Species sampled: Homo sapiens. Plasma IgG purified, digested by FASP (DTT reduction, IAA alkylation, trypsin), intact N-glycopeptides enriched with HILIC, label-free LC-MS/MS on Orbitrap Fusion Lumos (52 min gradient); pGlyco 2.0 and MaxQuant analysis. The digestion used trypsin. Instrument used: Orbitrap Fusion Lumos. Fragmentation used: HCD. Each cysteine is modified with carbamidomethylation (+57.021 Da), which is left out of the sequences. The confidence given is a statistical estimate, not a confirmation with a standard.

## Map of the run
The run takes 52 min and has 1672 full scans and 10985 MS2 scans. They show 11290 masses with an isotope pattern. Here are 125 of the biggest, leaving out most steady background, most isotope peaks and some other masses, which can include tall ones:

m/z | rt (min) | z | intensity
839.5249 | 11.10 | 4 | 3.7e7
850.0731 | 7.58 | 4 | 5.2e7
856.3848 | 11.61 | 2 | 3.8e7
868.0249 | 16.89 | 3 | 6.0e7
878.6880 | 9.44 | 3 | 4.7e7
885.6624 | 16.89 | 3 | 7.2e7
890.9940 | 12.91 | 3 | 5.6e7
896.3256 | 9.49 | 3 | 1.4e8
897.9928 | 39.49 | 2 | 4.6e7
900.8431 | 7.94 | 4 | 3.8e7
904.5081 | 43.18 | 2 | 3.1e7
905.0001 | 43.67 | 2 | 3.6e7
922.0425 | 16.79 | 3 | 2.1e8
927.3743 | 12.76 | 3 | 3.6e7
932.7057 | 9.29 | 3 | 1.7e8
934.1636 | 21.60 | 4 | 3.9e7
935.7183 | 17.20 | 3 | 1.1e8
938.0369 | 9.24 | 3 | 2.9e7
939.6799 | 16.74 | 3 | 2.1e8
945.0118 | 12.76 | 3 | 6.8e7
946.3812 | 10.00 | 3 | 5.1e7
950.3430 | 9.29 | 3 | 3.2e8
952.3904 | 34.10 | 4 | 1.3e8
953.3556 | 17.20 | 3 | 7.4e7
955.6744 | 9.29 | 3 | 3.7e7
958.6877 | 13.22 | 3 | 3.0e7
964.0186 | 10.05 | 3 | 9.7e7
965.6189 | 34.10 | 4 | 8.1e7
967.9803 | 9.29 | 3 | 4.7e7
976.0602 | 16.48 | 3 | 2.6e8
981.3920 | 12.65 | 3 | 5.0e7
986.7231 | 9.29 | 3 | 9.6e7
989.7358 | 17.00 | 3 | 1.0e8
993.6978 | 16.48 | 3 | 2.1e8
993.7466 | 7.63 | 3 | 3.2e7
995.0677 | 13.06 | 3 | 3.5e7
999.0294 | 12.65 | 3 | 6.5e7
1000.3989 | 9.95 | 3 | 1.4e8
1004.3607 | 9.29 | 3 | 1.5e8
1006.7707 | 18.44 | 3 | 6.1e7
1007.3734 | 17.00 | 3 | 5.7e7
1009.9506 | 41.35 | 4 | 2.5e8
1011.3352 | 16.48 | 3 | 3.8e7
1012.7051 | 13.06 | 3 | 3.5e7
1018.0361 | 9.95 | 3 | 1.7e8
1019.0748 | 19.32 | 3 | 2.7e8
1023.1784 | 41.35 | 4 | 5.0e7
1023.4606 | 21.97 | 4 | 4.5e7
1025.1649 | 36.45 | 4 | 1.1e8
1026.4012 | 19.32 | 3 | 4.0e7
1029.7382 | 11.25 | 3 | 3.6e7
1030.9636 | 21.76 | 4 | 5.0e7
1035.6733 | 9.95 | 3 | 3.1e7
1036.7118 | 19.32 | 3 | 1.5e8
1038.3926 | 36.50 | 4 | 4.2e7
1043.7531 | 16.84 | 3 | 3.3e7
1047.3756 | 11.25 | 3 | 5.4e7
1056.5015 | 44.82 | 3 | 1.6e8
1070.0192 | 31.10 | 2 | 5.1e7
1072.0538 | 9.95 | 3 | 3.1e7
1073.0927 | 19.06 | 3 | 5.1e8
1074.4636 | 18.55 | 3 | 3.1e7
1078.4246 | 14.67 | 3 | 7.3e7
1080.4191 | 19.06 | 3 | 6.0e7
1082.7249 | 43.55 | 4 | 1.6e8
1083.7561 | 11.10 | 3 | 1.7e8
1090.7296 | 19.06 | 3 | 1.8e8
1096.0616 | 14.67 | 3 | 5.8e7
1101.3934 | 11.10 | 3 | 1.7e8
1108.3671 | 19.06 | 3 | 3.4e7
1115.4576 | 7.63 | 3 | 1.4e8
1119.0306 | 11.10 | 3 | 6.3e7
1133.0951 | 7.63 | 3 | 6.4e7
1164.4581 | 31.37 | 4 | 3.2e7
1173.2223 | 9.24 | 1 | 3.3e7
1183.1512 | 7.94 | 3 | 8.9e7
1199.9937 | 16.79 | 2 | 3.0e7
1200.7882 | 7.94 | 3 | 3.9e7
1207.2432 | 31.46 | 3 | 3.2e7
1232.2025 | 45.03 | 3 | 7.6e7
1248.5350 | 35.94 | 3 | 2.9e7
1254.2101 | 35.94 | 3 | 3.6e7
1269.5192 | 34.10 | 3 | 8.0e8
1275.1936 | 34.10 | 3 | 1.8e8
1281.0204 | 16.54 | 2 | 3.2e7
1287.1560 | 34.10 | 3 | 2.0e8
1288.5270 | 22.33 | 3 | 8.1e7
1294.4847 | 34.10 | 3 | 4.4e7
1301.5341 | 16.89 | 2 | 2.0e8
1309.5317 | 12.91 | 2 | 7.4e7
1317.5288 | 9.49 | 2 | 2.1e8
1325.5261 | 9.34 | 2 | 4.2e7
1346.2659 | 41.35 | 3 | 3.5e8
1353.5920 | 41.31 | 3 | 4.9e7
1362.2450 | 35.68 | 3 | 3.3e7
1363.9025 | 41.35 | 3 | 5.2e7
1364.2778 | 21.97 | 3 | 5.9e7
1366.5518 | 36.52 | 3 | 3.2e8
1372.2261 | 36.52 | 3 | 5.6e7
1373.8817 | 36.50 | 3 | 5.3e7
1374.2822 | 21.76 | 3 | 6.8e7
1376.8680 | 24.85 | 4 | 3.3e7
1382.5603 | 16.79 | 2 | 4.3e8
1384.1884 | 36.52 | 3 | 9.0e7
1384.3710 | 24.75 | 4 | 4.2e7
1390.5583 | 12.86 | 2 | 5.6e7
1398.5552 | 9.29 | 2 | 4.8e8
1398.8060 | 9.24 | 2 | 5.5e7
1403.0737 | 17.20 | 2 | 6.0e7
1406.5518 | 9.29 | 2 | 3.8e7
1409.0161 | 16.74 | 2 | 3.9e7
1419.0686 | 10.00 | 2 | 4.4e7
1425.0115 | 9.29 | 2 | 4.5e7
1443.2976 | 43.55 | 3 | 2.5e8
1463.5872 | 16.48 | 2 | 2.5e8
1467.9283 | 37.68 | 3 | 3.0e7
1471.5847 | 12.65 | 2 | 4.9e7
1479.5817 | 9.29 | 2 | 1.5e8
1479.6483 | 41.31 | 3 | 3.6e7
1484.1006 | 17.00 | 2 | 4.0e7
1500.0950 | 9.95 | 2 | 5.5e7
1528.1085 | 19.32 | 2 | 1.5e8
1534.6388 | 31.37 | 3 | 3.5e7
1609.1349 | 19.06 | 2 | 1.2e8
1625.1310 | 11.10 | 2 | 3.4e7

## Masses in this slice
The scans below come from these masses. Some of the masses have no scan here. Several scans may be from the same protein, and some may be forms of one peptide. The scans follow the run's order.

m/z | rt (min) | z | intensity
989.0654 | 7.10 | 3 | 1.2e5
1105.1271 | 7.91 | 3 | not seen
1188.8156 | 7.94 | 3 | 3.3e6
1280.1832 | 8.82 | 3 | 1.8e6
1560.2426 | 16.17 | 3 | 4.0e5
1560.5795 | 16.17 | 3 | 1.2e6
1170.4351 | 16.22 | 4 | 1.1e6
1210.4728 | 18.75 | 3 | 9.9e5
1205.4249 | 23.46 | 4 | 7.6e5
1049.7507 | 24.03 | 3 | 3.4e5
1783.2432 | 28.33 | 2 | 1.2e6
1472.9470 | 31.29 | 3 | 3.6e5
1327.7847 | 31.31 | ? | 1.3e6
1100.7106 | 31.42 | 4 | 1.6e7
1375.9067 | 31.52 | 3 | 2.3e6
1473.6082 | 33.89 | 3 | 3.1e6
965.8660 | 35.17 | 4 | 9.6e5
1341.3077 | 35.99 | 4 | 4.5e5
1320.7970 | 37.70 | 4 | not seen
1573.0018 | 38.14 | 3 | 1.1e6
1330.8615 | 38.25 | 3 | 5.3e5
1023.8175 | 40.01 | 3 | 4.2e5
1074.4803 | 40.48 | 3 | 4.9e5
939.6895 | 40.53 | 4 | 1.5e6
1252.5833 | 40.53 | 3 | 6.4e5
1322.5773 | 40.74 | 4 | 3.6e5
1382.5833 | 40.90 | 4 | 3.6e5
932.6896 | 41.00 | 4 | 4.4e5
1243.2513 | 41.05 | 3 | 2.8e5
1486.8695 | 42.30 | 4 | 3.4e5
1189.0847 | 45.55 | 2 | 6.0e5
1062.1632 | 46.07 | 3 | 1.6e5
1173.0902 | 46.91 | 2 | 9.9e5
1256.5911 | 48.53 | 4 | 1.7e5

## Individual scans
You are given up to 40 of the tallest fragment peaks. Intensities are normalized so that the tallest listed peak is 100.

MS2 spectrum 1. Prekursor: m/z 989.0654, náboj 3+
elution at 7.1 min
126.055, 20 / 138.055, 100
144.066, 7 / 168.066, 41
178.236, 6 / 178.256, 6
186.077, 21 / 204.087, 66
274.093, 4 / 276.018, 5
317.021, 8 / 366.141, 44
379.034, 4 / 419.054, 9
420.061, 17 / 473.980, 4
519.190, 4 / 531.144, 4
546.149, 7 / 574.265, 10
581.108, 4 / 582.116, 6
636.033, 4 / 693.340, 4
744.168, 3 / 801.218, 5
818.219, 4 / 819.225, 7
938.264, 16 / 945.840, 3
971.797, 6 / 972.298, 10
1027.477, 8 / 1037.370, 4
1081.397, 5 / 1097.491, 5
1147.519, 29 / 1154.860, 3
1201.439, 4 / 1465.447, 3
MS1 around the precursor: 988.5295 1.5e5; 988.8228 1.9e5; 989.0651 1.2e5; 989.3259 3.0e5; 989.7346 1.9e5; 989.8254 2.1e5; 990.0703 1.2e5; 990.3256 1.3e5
Assigned peaks: no assignments
Shortlist: not identified

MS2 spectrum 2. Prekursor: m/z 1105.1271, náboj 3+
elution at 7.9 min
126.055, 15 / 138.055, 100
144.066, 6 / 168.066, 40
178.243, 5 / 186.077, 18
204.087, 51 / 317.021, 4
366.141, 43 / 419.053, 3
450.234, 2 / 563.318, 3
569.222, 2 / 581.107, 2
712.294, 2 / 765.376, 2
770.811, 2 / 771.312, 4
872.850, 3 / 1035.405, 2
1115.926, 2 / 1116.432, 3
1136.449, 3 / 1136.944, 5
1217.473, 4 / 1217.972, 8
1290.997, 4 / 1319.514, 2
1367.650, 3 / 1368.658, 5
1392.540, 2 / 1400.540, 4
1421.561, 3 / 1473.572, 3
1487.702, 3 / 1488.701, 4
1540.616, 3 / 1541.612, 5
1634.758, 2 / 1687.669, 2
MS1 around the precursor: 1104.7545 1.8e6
Assigned peaks: no assignments
Shortlist: unknown

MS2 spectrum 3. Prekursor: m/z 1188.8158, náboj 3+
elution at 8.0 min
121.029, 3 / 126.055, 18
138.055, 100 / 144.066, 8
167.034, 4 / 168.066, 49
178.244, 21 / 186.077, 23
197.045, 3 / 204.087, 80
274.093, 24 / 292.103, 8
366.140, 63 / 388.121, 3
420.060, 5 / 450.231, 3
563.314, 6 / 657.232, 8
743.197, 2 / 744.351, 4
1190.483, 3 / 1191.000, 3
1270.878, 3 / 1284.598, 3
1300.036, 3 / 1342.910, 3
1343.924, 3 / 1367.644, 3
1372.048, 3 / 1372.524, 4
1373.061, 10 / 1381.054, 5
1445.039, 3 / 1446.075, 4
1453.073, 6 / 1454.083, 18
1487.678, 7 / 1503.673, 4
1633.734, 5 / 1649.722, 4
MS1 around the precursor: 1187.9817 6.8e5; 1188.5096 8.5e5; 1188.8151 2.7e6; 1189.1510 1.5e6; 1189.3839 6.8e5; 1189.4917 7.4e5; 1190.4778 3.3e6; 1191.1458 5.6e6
Assigned peaks: 138.055 is ox HexNAc fragment, 144.066 is ox HexNAc fragment, 168.066 is ox HexNAc-2H2O, 186.077 is ox HexNAc-H2O, 204.087 is ox HexNAc, 366.140 is ox HexHexNAc, 450.231 is y4, 563.314 is y5, 744.351 is Y1^2, 1284.598 is Y0, 1487.678 is Y1, 1633.734 is Y1+Fuc
Shortlist:
1. YKNNSDISSTR, glycosylated (about 2280 Da of glycan, composition uncertain), probability 90%
From: Immunoglobulin heavy constant mu (IGHM, P01871)

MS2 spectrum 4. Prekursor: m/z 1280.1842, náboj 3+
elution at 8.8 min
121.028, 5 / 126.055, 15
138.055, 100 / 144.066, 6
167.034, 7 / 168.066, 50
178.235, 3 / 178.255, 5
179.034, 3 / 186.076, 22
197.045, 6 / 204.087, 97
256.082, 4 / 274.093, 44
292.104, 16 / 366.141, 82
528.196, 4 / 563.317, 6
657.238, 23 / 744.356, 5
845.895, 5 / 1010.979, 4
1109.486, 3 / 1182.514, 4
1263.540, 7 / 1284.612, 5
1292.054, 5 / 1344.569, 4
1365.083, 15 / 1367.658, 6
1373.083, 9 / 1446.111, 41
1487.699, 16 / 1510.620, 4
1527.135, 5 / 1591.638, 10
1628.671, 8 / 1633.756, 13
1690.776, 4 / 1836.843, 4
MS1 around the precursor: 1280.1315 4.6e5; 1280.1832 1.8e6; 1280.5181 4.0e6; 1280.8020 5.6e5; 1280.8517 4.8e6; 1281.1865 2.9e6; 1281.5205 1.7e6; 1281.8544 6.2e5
Assigned peaks: no assignments
Shortlist: none found

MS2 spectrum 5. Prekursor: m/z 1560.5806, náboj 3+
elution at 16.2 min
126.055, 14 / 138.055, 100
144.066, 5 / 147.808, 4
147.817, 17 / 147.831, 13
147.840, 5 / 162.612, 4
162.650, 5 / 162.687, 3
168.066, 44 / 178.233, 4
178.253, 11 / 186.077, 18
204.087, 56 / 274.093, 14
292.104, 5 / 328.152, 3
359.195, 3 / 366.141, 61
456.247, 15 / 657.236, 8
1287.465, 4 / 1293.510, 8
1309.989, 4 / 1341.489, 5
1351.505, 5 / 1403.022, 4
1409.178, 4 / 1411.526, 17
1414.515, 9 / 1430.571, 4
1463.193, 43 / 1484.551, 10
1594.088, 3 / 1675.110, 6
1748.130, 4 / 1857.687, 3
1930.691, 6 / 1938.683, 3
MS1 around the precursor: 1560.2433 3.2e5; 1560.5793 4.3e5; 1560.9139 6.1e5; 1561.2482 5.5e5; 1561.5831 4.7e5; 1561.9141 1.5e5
Assigned peaks: no assignments
Shortlist: unidentified

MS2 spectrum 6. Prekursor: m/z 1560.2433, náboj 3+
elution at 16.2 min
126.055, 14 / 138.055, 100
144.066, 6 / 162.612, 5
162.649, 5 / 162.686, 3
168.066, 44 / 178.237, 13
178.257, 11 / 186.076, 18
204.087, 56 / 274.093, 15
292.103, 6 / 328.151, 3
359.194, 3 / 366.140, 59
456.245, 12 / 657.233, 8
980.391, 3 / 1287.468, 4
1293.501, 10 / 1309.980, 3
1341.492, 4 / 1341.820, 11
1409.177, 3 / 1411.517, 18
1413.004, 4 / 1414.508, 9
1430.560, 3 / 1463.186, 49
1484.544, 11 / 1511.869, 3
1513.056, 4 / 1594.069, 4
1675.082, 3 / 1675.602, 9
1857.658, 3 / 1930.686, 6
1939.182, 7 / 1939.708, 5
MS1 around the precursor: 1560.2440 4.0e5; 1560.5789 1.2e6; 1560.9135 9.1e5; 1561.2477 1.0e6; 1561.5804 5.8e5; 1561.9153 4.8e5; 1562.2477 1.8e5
Assigned peaks: 138.055 is ox HexNAc fragment, 144.066 is ox HexNAc fragment, 168.066 is ox HexNAc-2H2O, 186.076 is ox HexNAc-H2O, 204.087 is ox HexNAc, 274.093 is ox NeuAc-H2O, 292.103 is ox NeuAc, 359.194 is y3, 366.140 is ox HexHexNAc, 456.245 is y4, 657.233 is ox HexHexNAcNeuAc, 980.391 is y8, 1293.501 is y11, 1309.980 is Y0^2, 1411.517 is Y1^2, 1430.560 is y12, 1484.544 is Y1+Fuc^2, 1513.056 is Y2^2, 1594.069 is Y3^2
Shortlist:
1. HCDGN(+2059.73)VSSCGDHPSEGCFCPPDK, probability 90%
From: von Willebrand factor (VWF, P04275)

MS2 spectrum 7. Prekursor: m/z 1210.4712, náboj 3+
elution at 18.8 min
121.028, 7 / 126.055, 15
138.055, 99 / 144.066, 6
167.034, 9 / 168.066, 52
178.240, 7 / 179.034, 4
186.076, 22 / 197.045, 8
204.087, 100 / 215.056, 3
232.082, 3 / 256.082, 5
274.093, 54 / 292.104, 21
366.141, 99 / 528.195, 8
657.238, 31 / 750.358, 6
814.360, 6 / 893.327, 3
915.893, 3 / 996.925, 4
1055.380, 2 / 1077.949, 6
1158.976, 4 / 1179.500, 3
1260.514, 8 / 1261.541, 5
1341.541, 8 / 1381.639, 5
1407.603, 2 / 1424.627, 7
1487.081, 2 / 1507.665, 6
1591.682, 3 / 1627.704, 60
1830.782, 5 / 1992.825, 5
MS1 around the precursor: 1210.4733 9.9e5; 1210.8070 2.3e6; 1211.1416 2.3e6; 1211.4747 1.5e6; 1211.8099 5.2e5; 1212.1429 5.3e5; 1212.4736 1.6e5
Assigned peaks: no assignments
Shortlist: no confident match

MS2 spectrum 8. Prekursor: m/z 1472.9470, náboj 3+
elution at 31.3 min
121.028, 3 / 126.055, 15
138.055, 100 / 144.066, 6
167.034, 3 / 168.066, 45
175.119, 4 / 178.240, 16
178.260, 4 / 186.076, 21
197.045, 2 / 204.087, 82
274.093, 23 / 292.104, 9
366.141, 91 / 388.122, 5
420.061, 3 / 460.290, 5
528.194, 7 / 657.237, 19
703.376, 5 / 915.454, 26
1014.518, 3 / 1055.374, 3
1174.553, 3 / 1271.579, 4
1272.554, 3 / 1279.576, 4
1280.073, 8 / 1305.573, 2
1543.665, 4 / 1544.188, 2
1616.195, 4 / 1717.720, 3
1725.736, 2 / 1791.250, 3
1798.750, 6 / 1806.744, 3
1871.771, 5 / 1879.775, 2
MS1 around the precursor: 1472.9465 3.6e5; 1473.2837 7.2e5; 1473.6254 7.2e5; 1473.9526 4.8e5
Assigned peaks: 138.055 is ox HexNAc fragment, 144.066 is ox HexNAc fragment, 168.066 is ox HexNAc-2H2O, 175.119 is y1, 186.076 is ox HexNAc-H2O, 204.087 is ox HexNAc, 366.141 is ox HexHexNAc, 460.290 is y4, 528.194 is ox Hex2HexNAc, 703.376 is y6, 915.454 is y8, 1014.518 is y9, 1174.553 is y10, 1271.579 is Y1^2, 1305.573 is y11, 1616.195 is Y5^2, 1879.775 is b17
Shortlist:
1. GLTFQQNASSMCVPDQDTAIR plus an N-glycan near 2077 Da; its composition is open, taking the precursor as the M+1 isotope peak, probability 90%
From: Immunoglobulin heavy constant mu (IGHM, P01871) (or a close relative)

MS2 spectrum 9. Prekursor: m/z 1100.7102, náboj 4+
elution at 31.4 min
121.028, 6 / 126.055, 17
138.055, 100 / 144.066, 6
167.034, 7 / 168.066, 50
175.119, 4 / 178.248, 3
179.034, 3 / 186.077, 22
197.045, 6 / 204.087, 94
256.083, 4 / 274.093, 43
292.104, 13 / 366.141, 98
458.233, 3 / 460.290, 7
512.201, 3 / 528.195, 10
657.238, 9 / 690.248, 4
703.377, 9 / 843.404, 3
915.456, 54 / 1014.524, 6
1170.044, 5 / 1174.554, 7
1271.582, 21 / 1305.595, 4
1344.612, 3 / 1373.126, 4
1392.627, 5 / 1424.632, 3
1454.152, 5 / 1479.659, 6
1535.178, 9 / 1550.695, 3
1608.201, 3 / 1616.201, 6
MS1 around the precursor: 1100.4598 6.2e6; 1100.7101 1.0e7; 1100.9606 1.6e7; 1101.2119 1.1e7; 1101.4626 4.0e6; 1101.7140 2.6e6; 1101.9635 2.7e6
Assigned peaks: 138.055 is ox HexNAc fragment, 144.066 is ox HexNAc fragment, 168.066 is ox HexNAc-2H2O, 175.119 is y1, 186.077 is ox HexNAc-H2O, 204.087 is ox HexNAc, 274.093 is ox NeuAc-H2O, 292.104 is ox NeuAc, 366.141 is ox HexHexNAc, 458.233 is y8^2, 460.290 is y4, 512.201 is ox HexHexNAcFuc, 528.195 is ox Hex2HexNAc, 657.238 is ox HexHexNAcNeuAc, 703.377 is y6, 843.404 is b8-NH3, 915.456 is y8, 1014.524 is y9, 1170.044 is Y0^2, 1174.554 is y10, 1271.582 is Y1^2, 1305.595 is y11, 1344.612 is Y1+Fuc^2, 1373.126 is Y2^2, 1392.627 is y12, 1424.632 is b13, 1454.152 is Y3^2, 1479.659 is y13, 1535.178 is Y4^2, 1550.695 is y14, 1616.201 is Y5^2
Shortlist:
1. GLTFQQN(+2059.73)ASSMCVPDQDTAIR with an M+1 precursor, probability 90%
From: Immunoglobulin heavy constant mu (IGHM, P01871) (or a close relative)

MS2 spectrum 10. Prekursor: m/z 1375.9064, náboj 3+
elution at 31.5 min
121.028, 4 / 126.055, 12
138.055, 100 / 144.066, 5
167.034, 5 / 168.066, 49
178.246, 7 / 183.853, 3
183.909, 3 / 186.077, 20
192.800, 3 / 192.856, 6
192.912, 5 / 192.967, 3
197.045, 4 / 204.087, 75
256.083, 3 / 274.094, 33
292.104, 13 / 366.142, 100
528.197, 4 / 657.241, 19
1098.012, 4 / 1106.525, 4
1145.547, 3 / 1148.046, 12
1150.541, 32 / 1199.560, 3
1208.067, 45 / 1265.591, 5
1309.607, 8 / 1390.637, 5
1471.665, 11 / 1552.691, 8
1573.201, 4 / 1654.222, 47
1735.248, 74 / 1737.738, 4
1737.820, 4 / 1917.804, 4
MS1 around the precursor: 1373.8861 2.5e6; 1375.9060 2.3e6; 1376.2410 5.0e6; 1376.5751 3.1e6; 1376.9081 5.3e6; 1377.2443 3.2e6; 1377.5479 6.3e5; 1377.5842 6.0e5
Assigned peaks: no assignments
Shortlist: no reliable match

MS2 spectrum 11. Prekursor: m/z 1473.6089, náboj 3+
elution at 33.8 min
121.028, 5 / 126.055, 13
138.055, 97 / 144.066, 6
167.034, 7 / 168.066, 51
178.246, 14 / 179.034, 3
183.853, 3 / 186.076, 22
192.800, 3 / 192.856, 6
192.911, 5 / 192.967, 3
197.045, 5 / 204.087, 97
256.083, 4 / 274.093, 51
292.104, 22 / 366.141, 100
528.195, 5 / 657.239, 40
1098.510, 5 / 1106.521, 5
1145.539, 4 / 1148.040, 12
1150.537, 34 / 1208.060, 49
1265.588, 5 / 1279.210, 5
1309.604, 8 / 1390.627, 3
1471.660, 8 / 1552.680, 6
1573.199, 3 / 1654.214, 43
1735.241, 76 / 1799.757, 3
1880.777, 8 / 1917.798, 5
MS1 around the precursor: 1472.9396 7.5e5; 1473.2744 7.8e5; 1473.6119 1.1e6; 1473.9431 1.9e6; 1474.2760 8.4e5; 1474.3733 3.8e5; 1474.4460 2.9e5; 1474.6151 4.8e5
Assigned peaks: no assignments
Shortlist: unassigned

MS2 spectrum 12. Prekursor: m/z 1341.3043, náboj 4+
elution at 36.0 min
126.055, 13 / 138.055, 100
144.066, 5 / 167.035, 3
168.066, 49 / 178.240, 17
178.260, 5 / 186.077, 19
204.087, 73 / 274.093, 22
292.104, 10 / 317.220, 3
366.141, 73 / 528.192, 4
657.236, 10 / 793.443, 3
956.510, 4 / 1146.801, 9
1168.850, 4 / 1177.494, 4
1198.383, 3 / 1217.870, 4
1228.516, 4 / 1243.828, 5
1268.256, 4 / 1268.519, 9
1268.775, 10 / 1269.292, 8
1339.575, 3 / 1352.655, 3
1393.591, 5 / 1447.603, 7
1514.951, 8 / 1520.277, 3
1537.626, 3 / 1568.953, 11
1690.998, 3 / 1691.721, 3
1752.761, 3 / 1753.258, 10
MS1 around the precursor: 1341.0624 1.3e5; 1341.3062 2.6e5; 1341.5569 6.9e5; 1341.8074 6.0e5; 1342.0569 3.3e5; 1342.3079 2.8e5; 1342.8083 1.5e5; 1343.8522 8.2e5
Assigned peaks: no assignments
Shortlist: unknown

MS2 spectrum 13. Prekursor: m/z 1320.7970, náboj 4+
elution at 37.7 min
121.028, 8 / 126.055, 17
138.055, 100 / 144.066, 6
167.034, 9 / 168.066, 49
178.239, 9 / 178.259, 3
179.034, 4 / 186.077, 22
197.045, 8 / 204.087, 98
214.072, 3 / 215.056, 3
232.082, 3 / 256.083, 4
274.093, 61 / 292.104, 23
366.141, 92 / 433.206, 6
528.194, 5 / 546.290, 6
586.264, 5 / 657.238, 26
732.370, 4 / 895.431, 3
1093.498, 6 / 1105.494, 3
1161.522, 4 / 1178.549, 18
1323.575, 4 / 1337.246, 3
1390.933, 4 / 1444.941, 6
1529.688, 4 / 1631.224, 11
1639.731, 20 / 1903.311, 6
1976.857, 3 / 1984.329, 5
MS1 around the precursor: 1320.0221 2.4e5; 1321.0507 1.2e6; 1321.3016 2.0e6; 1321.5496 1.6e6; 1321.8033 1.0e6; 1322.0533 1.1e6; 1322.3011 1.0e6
Assigned peaks: no assignments
Shortlist: unassigned

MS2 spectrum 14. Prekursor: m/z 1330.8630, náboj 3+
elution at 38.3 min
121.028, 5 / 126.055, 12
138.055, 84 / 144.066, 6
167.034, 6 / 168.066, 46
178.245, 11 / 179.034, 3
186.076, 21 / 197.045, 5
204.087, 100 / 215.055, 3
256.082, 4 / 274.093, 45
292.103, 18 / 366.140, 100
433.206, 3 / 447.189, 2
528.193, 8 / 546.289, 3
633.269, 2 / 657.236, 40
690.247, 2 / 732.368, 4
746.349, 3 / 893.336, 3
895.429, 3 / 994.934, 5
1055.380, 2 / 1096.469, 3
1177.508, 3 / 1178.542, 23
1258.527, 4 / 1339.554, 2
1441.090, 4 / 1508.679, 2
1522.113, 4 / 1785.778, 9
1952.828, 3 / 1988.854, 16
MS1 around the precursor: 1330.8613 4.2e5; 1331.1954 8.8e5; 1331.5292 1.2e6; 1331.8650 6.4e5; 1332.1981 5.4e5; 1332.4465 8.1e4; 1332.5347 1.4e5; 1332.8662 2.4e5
Assigned peaks: 138.055 is ox HexNAc fragment, 144.066 is ox HexNAc fragment, 168.066 is ox HexNAc-2H2O, 186.076 is ox HexNAc-H2O, 204.087 is ox HexNAc, 274.093 is ox NeuAc-H2O, 292.103 is ox NeuAc, 366.140 is ox HexHexNAc, 433.206 is y4, 447.189 is internal PGEY, 528.193 is ox Hex2HexNAc, 546.289 is y5, 633.269 is internal PGEYW, 657.236 is ox HexHexNAcNeuAc, 732.368 is y6, 746.349 is internal PGEYWL, 895.429 is y7, 994.934 is Y1^2, 1096.469 is Y2^2, 1177.508 is Y3^2, 1178.542 is y10, 1258.527 is Y4^2, 1339.554 is Y5^2, 1508.679 is y13, 1785.778 is Y0, 1988.854 is Y1
Shortlist:
1. N(+2204.77)YCGLPGEYWLGNDK, probability 90%
From: Fibrinogen beta chain (FGB, P02675)

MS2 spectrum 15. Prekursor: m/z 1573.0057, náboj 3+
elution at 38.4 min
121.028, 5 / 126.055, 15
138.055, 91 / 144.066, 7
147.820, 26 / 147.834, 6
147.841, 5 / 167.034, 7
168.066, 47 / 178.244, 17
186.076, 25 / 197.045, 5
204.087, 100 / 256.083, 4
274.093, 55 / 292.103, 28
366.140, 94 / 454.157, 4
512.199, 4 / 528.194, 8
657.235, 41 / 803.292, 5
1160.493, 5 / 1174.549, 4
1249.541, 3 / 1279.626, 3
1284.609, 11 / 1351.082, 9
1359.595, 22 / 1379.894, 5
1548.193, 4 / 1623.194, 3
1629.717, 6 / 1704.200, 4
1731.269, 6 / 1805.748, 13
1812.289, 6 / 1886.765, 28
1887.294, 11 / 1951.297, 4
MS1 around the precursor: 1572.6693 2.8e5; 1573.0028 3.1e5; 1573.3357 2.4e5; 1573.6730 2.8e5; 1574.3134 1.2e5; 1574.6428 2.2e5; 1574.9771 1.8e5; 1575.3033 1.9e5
Assigned peaks: no assignments
Shortlist: unassigned

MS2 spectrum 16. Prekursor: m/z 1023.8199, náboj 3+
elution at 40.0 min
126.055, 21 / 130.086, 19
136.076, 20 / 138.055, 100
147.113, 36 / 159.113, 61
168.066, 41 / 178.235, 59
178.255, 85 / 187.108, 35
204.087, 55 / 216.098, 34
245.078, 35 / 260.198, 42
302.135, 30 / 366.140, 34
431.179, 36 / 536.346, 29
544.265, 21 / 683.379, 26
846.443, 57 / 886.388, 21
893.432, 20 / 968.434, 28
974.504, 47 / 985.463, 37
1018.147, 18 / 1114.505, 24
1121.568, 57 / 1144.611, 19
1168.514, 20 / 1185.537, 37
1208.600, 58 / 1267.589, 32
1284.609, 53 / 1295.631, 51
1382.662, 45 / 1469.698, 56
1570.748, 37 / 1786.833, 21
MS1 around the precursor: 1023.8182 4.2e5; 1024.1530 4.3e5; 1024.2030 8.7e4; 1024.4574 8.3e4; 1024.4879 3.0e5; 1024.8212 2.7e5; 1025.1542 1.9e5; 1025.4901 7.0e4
Assigned peaks: 130.086 is y1-NH3, 136.076 is Imm-Y, 147.113 is y1, 159.113 is a2, 187.108 is b2, 216.098 is internal SQ, 245.078 is internal DE, 260.198 is y2, 302.135 is b3, 431.179 is b4, 536.346 is y4, 544.265 is b5, 683.379 is y5, 846.443 is y6, 886.388 is b8, 893.432 is y15^2, 968.434 is b9-NH3, 974.504 is y7, 985.463 is b9, 1018.147 is precursor-NH3^3, 1114.505 is b10, 1121.568 is y8, 1144.611 is y9-CH4SO, 1168.514 is b11-NH3, 1185.537 is b11, 1208.600 is y9, 1267.589 is b12-NH3, 1284.609 is b12, 1295.631 is y10, 1382.662 is y11, 1469.698 is y12, 1570.748 is y13
Shortlist:
1. SVDELNNNVEAVSQTSSSSFQYM(+15.99)YLLK, probability 99%
From: Fibrinogen beta chain (FGB, P02675)

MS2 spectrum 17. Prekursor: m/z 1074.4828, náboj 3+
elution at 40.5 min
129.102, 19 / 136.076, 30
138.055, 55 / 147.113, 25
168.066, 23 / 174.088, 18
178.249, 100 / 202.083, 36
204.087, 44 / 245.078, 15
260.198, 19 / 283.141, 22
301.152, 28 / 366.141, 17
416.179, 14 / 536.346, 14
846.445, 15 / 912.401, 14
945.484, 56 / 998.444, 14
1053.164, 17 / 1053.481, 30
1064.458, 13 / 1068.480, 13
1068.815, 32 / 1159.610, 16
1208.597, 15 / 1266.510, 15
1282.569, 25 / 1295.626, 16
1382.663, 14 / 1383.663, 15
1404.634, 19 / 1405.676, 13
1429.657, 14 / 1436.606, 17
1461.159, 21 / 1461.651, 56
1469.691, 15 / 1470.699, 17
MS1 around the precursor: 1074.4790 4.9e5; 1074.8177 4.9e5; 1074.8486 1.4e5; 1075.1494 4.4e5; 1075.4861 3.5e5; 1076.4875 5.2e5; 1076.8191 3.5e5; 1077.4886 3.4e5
Against scan 16, this peptide measures about 151.99 Da heavier. Recurring here: scan 16's y1, y2, y4, y6, y9, y10, y11 and y12. Moved by the same mass: scan 16's b10 to 1266.510 (b11 here), b12 to 1436.606 (b13 here).
Assigned peaks: 129.102 is y1-H2O, 136.076 is Imm-Y, 147.113 is y1, 174.088 is a2, 202.083 is b2, 245.078 is internal DE, 260.198 is y2, 283.141 is b3-H2O, 301.152 is b3, 416.179 is b4, 536.346 is y4, 846.445 is y6, 1068.480 is precursor-H2O^3, 1068.815 is precursor-NH3^3, 1208.597 is y9, 1266.510 is b11, 1282.569 is y22^2, 1295.626 is y10, 1382.663 is y11, 1383.663 is y11 isotope, 1436.606 is b13, 1461.159 is y25^2, 1461.651 is y25^2 isotope, 1469.691 is y12, 1470.699 is y12 isotope
Shortlist:
1. NSVDELNNNVEAVSQTSSSSFQYM(+15.99)YLLK with a calcium ion in place of two protons (+37.947 Da) (unlocalised), probability 90%
From: Fibrinogen beta chain (FGB, P02675)

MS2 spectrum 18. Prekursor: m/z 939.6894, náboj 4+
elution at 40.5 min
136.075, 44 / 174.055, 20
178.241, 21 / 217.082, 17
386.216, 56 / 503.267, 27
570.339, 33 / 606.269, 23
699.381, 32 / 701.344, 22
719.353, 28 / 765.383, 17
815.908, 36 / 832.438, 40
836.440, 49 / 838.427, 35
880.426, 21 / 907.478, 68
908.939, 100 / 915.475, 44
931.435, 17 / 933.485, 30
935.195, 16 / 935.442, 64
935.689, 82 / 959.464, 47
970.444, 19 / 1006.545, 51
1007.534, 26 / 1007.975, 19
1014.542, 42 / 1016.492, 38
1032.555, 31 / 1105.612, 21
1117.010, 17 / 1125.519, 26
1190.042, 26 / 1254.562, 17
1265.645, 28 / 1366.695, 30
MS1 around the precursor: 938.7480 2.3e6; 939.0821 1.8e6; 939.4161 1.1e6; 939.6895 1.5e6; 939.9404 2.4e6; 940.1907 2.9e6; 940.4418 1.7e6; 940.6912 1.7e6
Assigned peaks: 136.075 is Imm-Y, 217.082 is internal SE, 386.216 is y3, 570.339 is y5, 606.269 is b5, 699.381 is y6, 701.344 is b6-H2O, 719.353 is b6, 765.383 is y13^2, 815.908 is y14^2, 832.438 is b7, 836.440 is y7, 880.426 is y15^2, 907.478 is y8, 908.939 is y16^2, 915.475 is b8-H2O, 933.485 is b8, 935.195 is precursor-H2O^4, 935.442 is precursor-NH3^4, 935.689 is precursor-NH3^4 isotope, 959.464 is y17^2, 970.444 is b16^2, 1006.545 is y9, 1007.975 is y18-NH3^2, 1014.542 is b9-H2O, 1016.492 is y18^2, 1032.555 is b9, 1105.612 is y10, 1117.010 is y19-NH3^2, 1125.519 is y19^2, 1190.042 is y20^2, 1254.562 is y21^2, 1265.645 is y11, 1366.695 is y12
Shortlist:
1. YFAHSILTVSEEEW(+31.99)NTGETYTCVVAHEALPNR, probability 90%
From: Immunoglobulin heavy constant mu (IGHM, P01871)

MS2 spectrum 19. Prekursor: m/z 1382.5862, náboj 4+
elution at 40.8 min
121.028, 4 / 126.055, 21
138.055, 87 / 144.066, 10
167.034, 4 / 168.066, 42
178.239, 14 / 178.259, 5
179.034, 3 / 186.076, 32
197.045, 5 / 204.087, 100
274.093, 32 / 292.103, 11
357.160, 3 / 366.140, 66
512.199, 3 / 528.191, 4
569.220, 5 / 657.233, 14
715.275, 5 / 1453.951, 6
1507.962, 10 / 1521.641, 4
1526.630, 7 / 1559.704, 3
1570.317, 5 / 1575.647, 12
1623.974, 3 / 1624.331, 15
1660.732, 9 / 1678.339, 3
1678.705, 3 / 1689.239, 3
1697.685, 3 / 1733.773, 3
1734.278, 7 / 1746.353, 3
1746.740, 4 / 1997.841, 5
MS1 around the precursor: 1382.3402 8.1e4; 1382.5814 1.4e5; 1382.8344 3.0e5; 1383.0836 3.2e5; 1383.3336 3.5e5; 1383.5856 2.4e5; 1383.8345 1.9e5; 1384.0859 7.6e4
Assigned peaks: no assignments
Shortlist: unknown

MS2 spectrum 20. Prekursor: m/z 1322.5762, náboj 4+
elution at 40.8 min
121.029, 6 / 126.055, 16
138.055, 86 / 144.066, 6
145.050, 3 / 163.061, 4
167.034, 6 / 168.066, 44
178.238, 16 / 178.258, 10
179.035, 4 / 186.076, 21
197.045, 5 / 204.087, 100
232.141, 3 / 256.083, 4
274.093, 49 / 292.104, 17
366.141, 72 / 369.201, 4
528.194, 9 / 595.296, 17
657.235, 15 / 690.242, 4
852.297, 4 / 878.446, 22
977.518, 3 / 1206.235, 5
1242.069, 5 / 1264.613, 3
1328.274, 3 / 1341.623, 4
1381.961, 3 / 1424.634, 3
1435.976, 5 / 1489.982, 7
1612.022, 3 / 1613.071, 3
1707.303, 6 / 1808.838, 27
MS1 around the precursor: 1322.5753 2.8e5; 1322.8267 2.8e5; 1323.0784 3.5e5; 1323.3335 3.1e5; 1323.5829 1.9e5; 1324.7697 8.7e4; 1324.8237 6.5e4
Assigned peaks: 138.055 is ox HexNAc fragment, 144.066 is ox HexNAc fragment, 168.066 is ox HexNAc-2H2O, 186.076 is ox HexNAc-H2O, 204.087 is ox HexNAc, 232.141 is y2, 274.093 is ox NeuAc-H2O, 292.104 is ox NeuAc, 366.141 is ox HexHexNAc, 369.201 is y3, 528.194 is ox Hex2HexNAc, 595.296 is y5, 657.235 is ox HexHexNAcNeuAc, 878.446 is y8, 977.518 is y9, 1206.235 is Y1^3, 1264.613 is y12, 1341.623 is y25^2, 1381.961 is Y4^3, 1424.634 is y13, 1435.976 is Y5^3, 1707.303 is Y0^2, 1808.838 is Y1^2
Shortlist:
1. SLGNVN(+1872.65)FTVSAEALESQELCGTEVPSVPEHGR with an M+1 precursor, probability 90%
From: Alpha-2-macroglobulin (A2M, P01023)

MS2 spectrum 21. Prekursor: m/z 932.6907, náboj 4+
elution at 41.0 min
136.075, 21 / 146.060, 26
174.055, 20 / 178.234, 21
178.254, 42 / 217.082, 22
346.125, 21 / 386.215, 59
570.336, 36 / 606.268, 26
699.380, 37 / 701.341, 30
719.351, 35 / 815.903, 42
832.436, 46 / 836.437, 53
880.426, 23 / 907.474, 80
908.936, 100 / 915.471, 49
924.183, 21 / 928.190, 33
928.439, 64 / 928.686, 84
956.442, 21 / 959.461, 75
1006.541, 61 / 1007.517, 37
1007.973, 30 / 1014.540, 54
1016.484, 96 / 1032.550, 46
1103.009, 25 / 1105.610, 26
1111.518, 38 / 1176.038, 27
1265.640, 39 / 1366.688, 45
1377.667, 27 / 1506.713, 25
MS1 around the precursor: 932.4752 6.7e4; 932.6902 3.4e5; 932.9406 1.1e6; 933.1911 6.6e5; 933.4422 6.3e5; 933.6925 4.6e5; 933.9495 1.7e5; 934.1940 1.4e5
Relative to scan 18, this peptide measures about 27.99 Da lighter. Recurring here: that scan's y10, y11, y12, y14^2, y15^2, y16^2, y17^2 and y18^2. Moved by the same mass, divided by the ion's charge: scan 18's b16^2 to 956.442, y19^2 to 1111.518, y20^2 to 1176.038.
Assigned peaks: 136.075 is Imm-Y, 217.082 is internal SE, 346.125 is internal SEE, 386.215 is y3, 570.336 is y5, 606.268 is b5, 699.380 is y6, 701.341 is b6-H2O, 719.351 is b6, 815.903 is y14^2, 832.436 is b7, 836.437 is y7, 880.426 is y15^2, 907.474 is y8, 908.936 is y16^2, 915.471 is b8-H2O, 928.190 is precursor-H2O^4, 928.439 is precursor-NH3^4, 928.686 is precursor-NH3^4 isotope, 956.442 is b16^2, 959.461 is y17^2, 1006.541 is y9, 1007.973 is y18-NH3^2, 1014.540 is b9-H2O, 1016.484 is y18^2, 1032.550 is b9, 1103.009 is y19-NH3^2, 1105.610 is y10, 1111.518 is y19^2, 1176.038 is y20^2, 1265.640 is y11, 1366.688 is y12, 1377.667 is b12, 1506.713 is b13
Shortlist:
1. YFAHSILTVSEEEW(+3.99)NTGETYTCVVAHEALPNR, probability 90%
From: Immunoglobulin heavy constant mu (IGHM, P01871)

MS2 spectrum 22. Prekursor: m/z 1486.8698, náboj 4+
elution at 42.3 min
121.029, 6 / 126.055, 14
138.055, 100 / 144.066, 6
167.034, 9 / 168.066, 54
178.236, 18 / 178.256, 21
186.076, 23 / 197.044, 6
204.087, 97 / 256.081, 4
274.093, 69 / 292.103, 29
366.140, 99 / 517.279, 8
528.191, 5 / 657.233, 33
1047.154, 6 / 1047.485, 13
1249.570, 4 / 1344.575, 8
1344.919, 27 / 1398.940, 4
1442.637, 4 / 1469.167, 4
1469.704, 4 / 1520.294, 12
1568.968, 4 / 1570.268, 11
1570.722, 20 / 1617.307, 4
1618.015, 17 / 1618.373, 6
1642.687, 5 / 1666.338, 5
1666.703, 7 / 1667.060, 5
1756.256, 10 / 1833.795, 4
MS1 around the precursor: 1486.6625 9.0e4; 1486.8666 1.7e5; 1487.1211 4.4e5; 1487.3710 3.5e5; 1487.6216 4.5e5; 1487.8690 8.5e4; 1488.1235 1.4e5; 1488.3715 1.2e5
Assigned peaks: no assignments
Shortlist: none found

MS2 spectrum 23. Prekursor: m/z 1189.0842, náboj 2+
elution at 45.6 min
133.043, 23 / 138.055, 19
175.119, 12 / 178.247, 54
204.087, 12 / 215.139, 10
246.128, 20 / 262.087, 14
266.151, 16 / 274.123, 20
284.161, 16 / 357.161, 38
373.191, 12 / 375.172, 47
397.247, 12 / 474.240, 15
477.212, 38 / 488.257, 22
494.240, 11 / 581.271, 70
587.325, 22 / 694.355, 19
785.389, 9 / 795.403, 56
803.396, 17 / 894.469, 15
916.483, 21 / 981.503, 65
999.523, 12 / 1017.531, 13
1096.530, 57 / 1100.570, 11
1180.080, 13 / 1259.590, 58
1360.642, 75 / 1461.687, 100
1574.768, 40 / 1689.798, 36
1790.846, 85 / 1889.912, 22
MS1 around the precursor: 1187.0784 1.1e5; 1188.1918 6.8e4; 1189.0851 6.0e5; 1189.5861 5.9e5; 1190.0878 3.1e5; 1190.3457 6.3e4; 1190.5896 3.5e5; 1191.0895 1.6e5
Assigned peaks: 133.043 is Imm-C(cam), 175.119 is y1, 215.139 is b2, 246.128 is internal CL-CO, 262.087 is internal TC, 274.123 is internal CL, 357.161 is b3-H2O, 373.191 is internal CLV, 375.172 is b3, 474.240 is internal TCLV, 477.212 is y3-NH3, 488.257 is b4, 494.240 is y3, 581.271 is y4, 587.325 is b5, 694.355 is y5, 785.389 is b7-H2O, 795.403 is y6, 803.396 is b7, 894.469 is y7, 916.483 is b8, 981.503 is y8, 999.523 is b9-H2O, 1017.531 is b9, 1096.530 is y9, 1100.570 is b10-H2O, 1180.080 is precursor-H2O^2, 1259.590 is y10, 1360.642 is y11, 1461.687 is y12, 1574.768 is y13, 1689.798 is y14, 1790.846 is y15, 1889.912 is y16
Shortlist:
1. LTCLVTDLTTYDSVTISW(+31.99)TR, probability 85%
From: Immunoglobulin heavy constant mu (IGHM, P01871) (or a close relative)

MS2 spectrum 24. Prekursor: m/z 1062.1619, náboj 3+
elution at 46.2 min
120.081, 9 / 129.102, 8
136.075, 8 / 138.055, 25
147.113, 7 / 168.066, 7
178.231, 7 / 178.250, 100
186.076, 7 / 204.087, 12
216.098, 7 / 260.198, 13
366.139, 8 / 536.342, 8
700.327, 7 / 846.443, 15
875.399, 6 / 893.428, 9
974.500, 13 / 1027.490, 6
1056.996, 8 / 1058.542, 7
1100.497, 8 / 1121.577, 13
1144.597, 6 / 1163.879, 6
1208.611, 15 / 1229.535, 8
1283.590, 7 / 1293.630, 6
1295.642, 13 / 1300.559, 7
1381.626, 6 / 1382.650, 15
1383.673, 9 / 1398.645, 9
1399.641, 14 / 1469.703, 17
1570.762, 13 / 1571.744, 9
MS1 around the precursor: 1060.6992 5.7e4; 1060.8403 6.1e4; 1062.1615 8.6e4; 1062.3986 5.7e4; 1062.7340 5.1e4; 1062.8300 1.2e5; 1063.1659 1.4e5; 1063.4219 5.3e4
Assigned peaks: 120.081 is Imm-F, 129.102 is y1-H2O, 136.075 is Imm-Y, 147.113 is y1, 216.098 is internal SQ, 260.198 is y2, 536.342 is y4, 846.443 is y6, 893.428 is y15^2, 974.500 is y7, 1100.497 is b10, 1121.577 is y8, 1208.611 is y9, 1229.535 is b11, 1295.642 is y10, 1300.559 is b12, 1381.626 is b13-H2O, 1382.650 is y11, 1399.641 is b13, 1469.703 is y12, 1570.762 is y13
Shortlist:
1. N(+0.98)SVDELNNNVEAVSQTSSSSFQYM(+15.99)YLLK, probability 40%
2. NSVDELNN(+0.98)NVEAVSQTSSSSFQYM(+15.99)YLLK, probability 20%
3. NSVDELN(+0.98)NNVEAVSQTSSSSFQYM(+15.99)YLLK, probability 20%
4. NSVDELNNN(+0.98)VEAVSQTSSSSFQYM(+15.99)YLLK, probability 15%
From: Fibrinogen beta chain (FGB, P02675)

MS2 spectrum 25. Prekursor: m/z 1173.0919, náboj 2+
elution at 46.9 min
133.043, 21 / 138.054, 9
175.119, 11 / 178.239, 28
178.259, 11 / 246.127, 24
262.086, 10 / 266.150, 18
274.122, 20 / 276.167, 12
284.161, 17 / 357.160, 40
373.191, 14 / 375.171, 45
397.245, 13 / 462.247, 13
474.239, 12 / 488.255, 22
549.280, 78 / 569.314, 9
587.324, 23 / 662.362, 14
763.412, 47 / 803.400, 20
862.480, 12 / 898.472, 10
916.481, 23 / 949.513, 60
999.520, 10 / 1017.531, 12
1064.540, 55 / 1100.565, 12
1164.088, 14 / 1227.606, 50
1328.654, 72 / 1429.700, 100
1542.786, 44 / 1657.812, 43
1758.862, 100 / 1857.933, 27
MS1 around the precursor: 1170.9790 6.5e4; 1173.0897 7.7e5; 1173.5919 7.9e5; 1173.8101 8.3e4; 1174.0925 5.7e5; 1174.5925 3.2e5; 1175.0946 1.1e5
Compared with scan 23, this peptide measures about 31.98 Da lighter. Shared peaks include that scan's b3, b4, b5, b7, b8, b9 and y1. Shifted by that mass: that scan's y3 to 462.247, y4 to 549.280, y5 to 662.362, y6 to 763.412, y7 to 862.480.
Assigned peaks: 133.043 is Imm-C(cam), 175.119 is y1, 246.127 is internal CL-CO, 262.086 is internal TC, 274.122 is internal CL, 276.167 is y2, 357.160 is b3-H2O, 373.191 is internal CLV, 375.171 is b3, 462.247 is y3, 474.239 is internal TCLV, 488.255 is b4, 549.280 is y4, 569.314 is b5-H2O, 587.324 is b5, 662.362 is y5, 763.412 is y6, 803.400 is b7, 862.480 is y7, 898.472 is b8-H2O, 916.481 is b8, 949.513 is y8, 999.520 is b9-H2O, 1017.531 is b9, 1064.540 is y9, 1100.565 is b10-H2O, 1164.088 is precursor-H2O^2, 1227.606 is y10, 1328.654 is y11, 1429.700 is y12, 1542.786 is y13, 1657.812 is y14, 1758.862 is y15, 1857.933 is y16
Shortlist:
1. LTCLVTDLTTYDSVTISWTR, probability 99%
From: Immunoglobulin heavy constant mu (IGHM, P01871) (or a close relative)

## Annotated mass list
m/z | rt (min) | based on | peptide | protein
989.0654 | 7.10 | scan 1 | unknown | -
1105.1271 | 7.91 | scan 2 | unknown | -
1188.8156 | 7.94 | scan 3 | YKNNSDISSTR, glycosylated (about 2280 Da of glycan, composition uncertain) | IGHM
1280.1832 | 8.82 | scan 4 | unknown | -
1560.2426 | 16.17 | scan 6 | HCDGN(+2059.73)VSSCGDHPSEGCFCPPDK | VWF
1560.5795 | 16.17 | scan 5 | unknown | -
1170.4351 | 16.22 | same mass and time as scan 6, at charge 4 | HCDGN(+2059.73)VSSCGDHPSEGCFCPPDK | VWF
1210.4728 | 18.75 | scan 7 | unknown | -
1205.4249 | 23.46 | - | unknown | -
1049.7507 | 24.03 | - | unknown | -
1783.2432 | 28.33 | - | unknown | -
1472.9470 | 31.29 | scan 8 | GLTFQQNASSMCVPDQDTAIR plus an N-glycan near 2077 Da; its composition is open, taking the precursor as the M+1 isotope peak | IGHM (or a close relative)
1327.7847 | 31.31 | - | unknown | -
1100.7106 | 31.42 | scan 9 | GLTFQQN(+2059.73)ASSMCVPDQDTAIR with an M+1 precursor | IGHM (or a close relative)
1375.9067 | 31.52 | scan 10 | unknown | -
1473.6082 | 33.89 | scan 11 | unknown | -
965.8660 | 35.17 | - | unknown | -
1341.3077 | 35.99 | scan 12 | unknown | -
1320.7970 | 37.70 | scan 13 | unknown | -
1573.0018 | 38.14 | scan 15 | unknown | -
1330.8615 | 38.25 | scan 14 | N(+2204.77)YCGLPGEYWLGNDK | FGB
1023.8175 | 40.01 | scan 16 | SVDELNNNVEAVSQTSSSSFQYM(+15.99)YLLK | FGB
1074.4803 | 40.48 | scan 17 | NSVDELNNNVEAVSQTSSSSFQYM(+15.99)YLLK + a calcium ion in place of two protons (+37.947 Da) (site open) | FGB
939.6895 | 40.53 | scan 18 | YFAHSILTVSEEEW(+31.99)NTGETYTCVVAHEALPNR | IGHM
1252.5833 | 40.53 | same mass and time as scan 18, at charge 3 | YFAHSILTVSEEEW(+31.99)NTGETYTCVVAHEALPNR | IGHM
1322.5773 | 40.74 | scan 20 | SLGNVN(+1872.65)FTVSAEALESQELCGTEVPSVPEHGR with an M+1 precursor | A2M
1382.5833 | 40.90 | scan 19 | unknown | -
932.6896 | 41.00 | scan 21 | YFAHSILTVSEEEW(+3.99)NTGETYTCVVAHEALPNR | IGHM
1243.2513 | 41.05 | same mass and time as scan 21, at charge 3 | YFAHSILTVSEEEW(+3.99)NTGETYTCVVAHEALPNR | IGHM
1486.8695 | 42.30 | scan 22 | unknown | -
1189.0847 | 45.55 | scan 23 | LTCLVTDLTTYDSVTISW(+31.99)TR | IGHM (or a close relative)
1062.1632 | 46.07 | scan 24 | N(+0.98)SVDELNNNVEAVSQTSSSSFQYM(+15.99)YLLK (site uncertain) | FGB
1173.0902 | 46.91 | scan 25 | LTCLVTDLTTYDSVTISWTR | IGHM (or a close relative)
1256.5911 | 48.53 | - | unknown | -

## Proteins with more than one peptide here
- Scans 3, 8, 9, 18, 21, 23 and 25: 4 peptides of Immunoglobulin heavy constant mu (IGHM, P01871). These scans cover residues 44-54, 203-223, 242-261 and 392-423 of its 474 residues. 2 of the peptides could also come from a close relative.
- Scans 14, 16, 17 and 24: 3 peptides of Fibrinogen beta chain (FGB, P02675). These scans cover residues 125-152 and 314-328 of its 491 residues.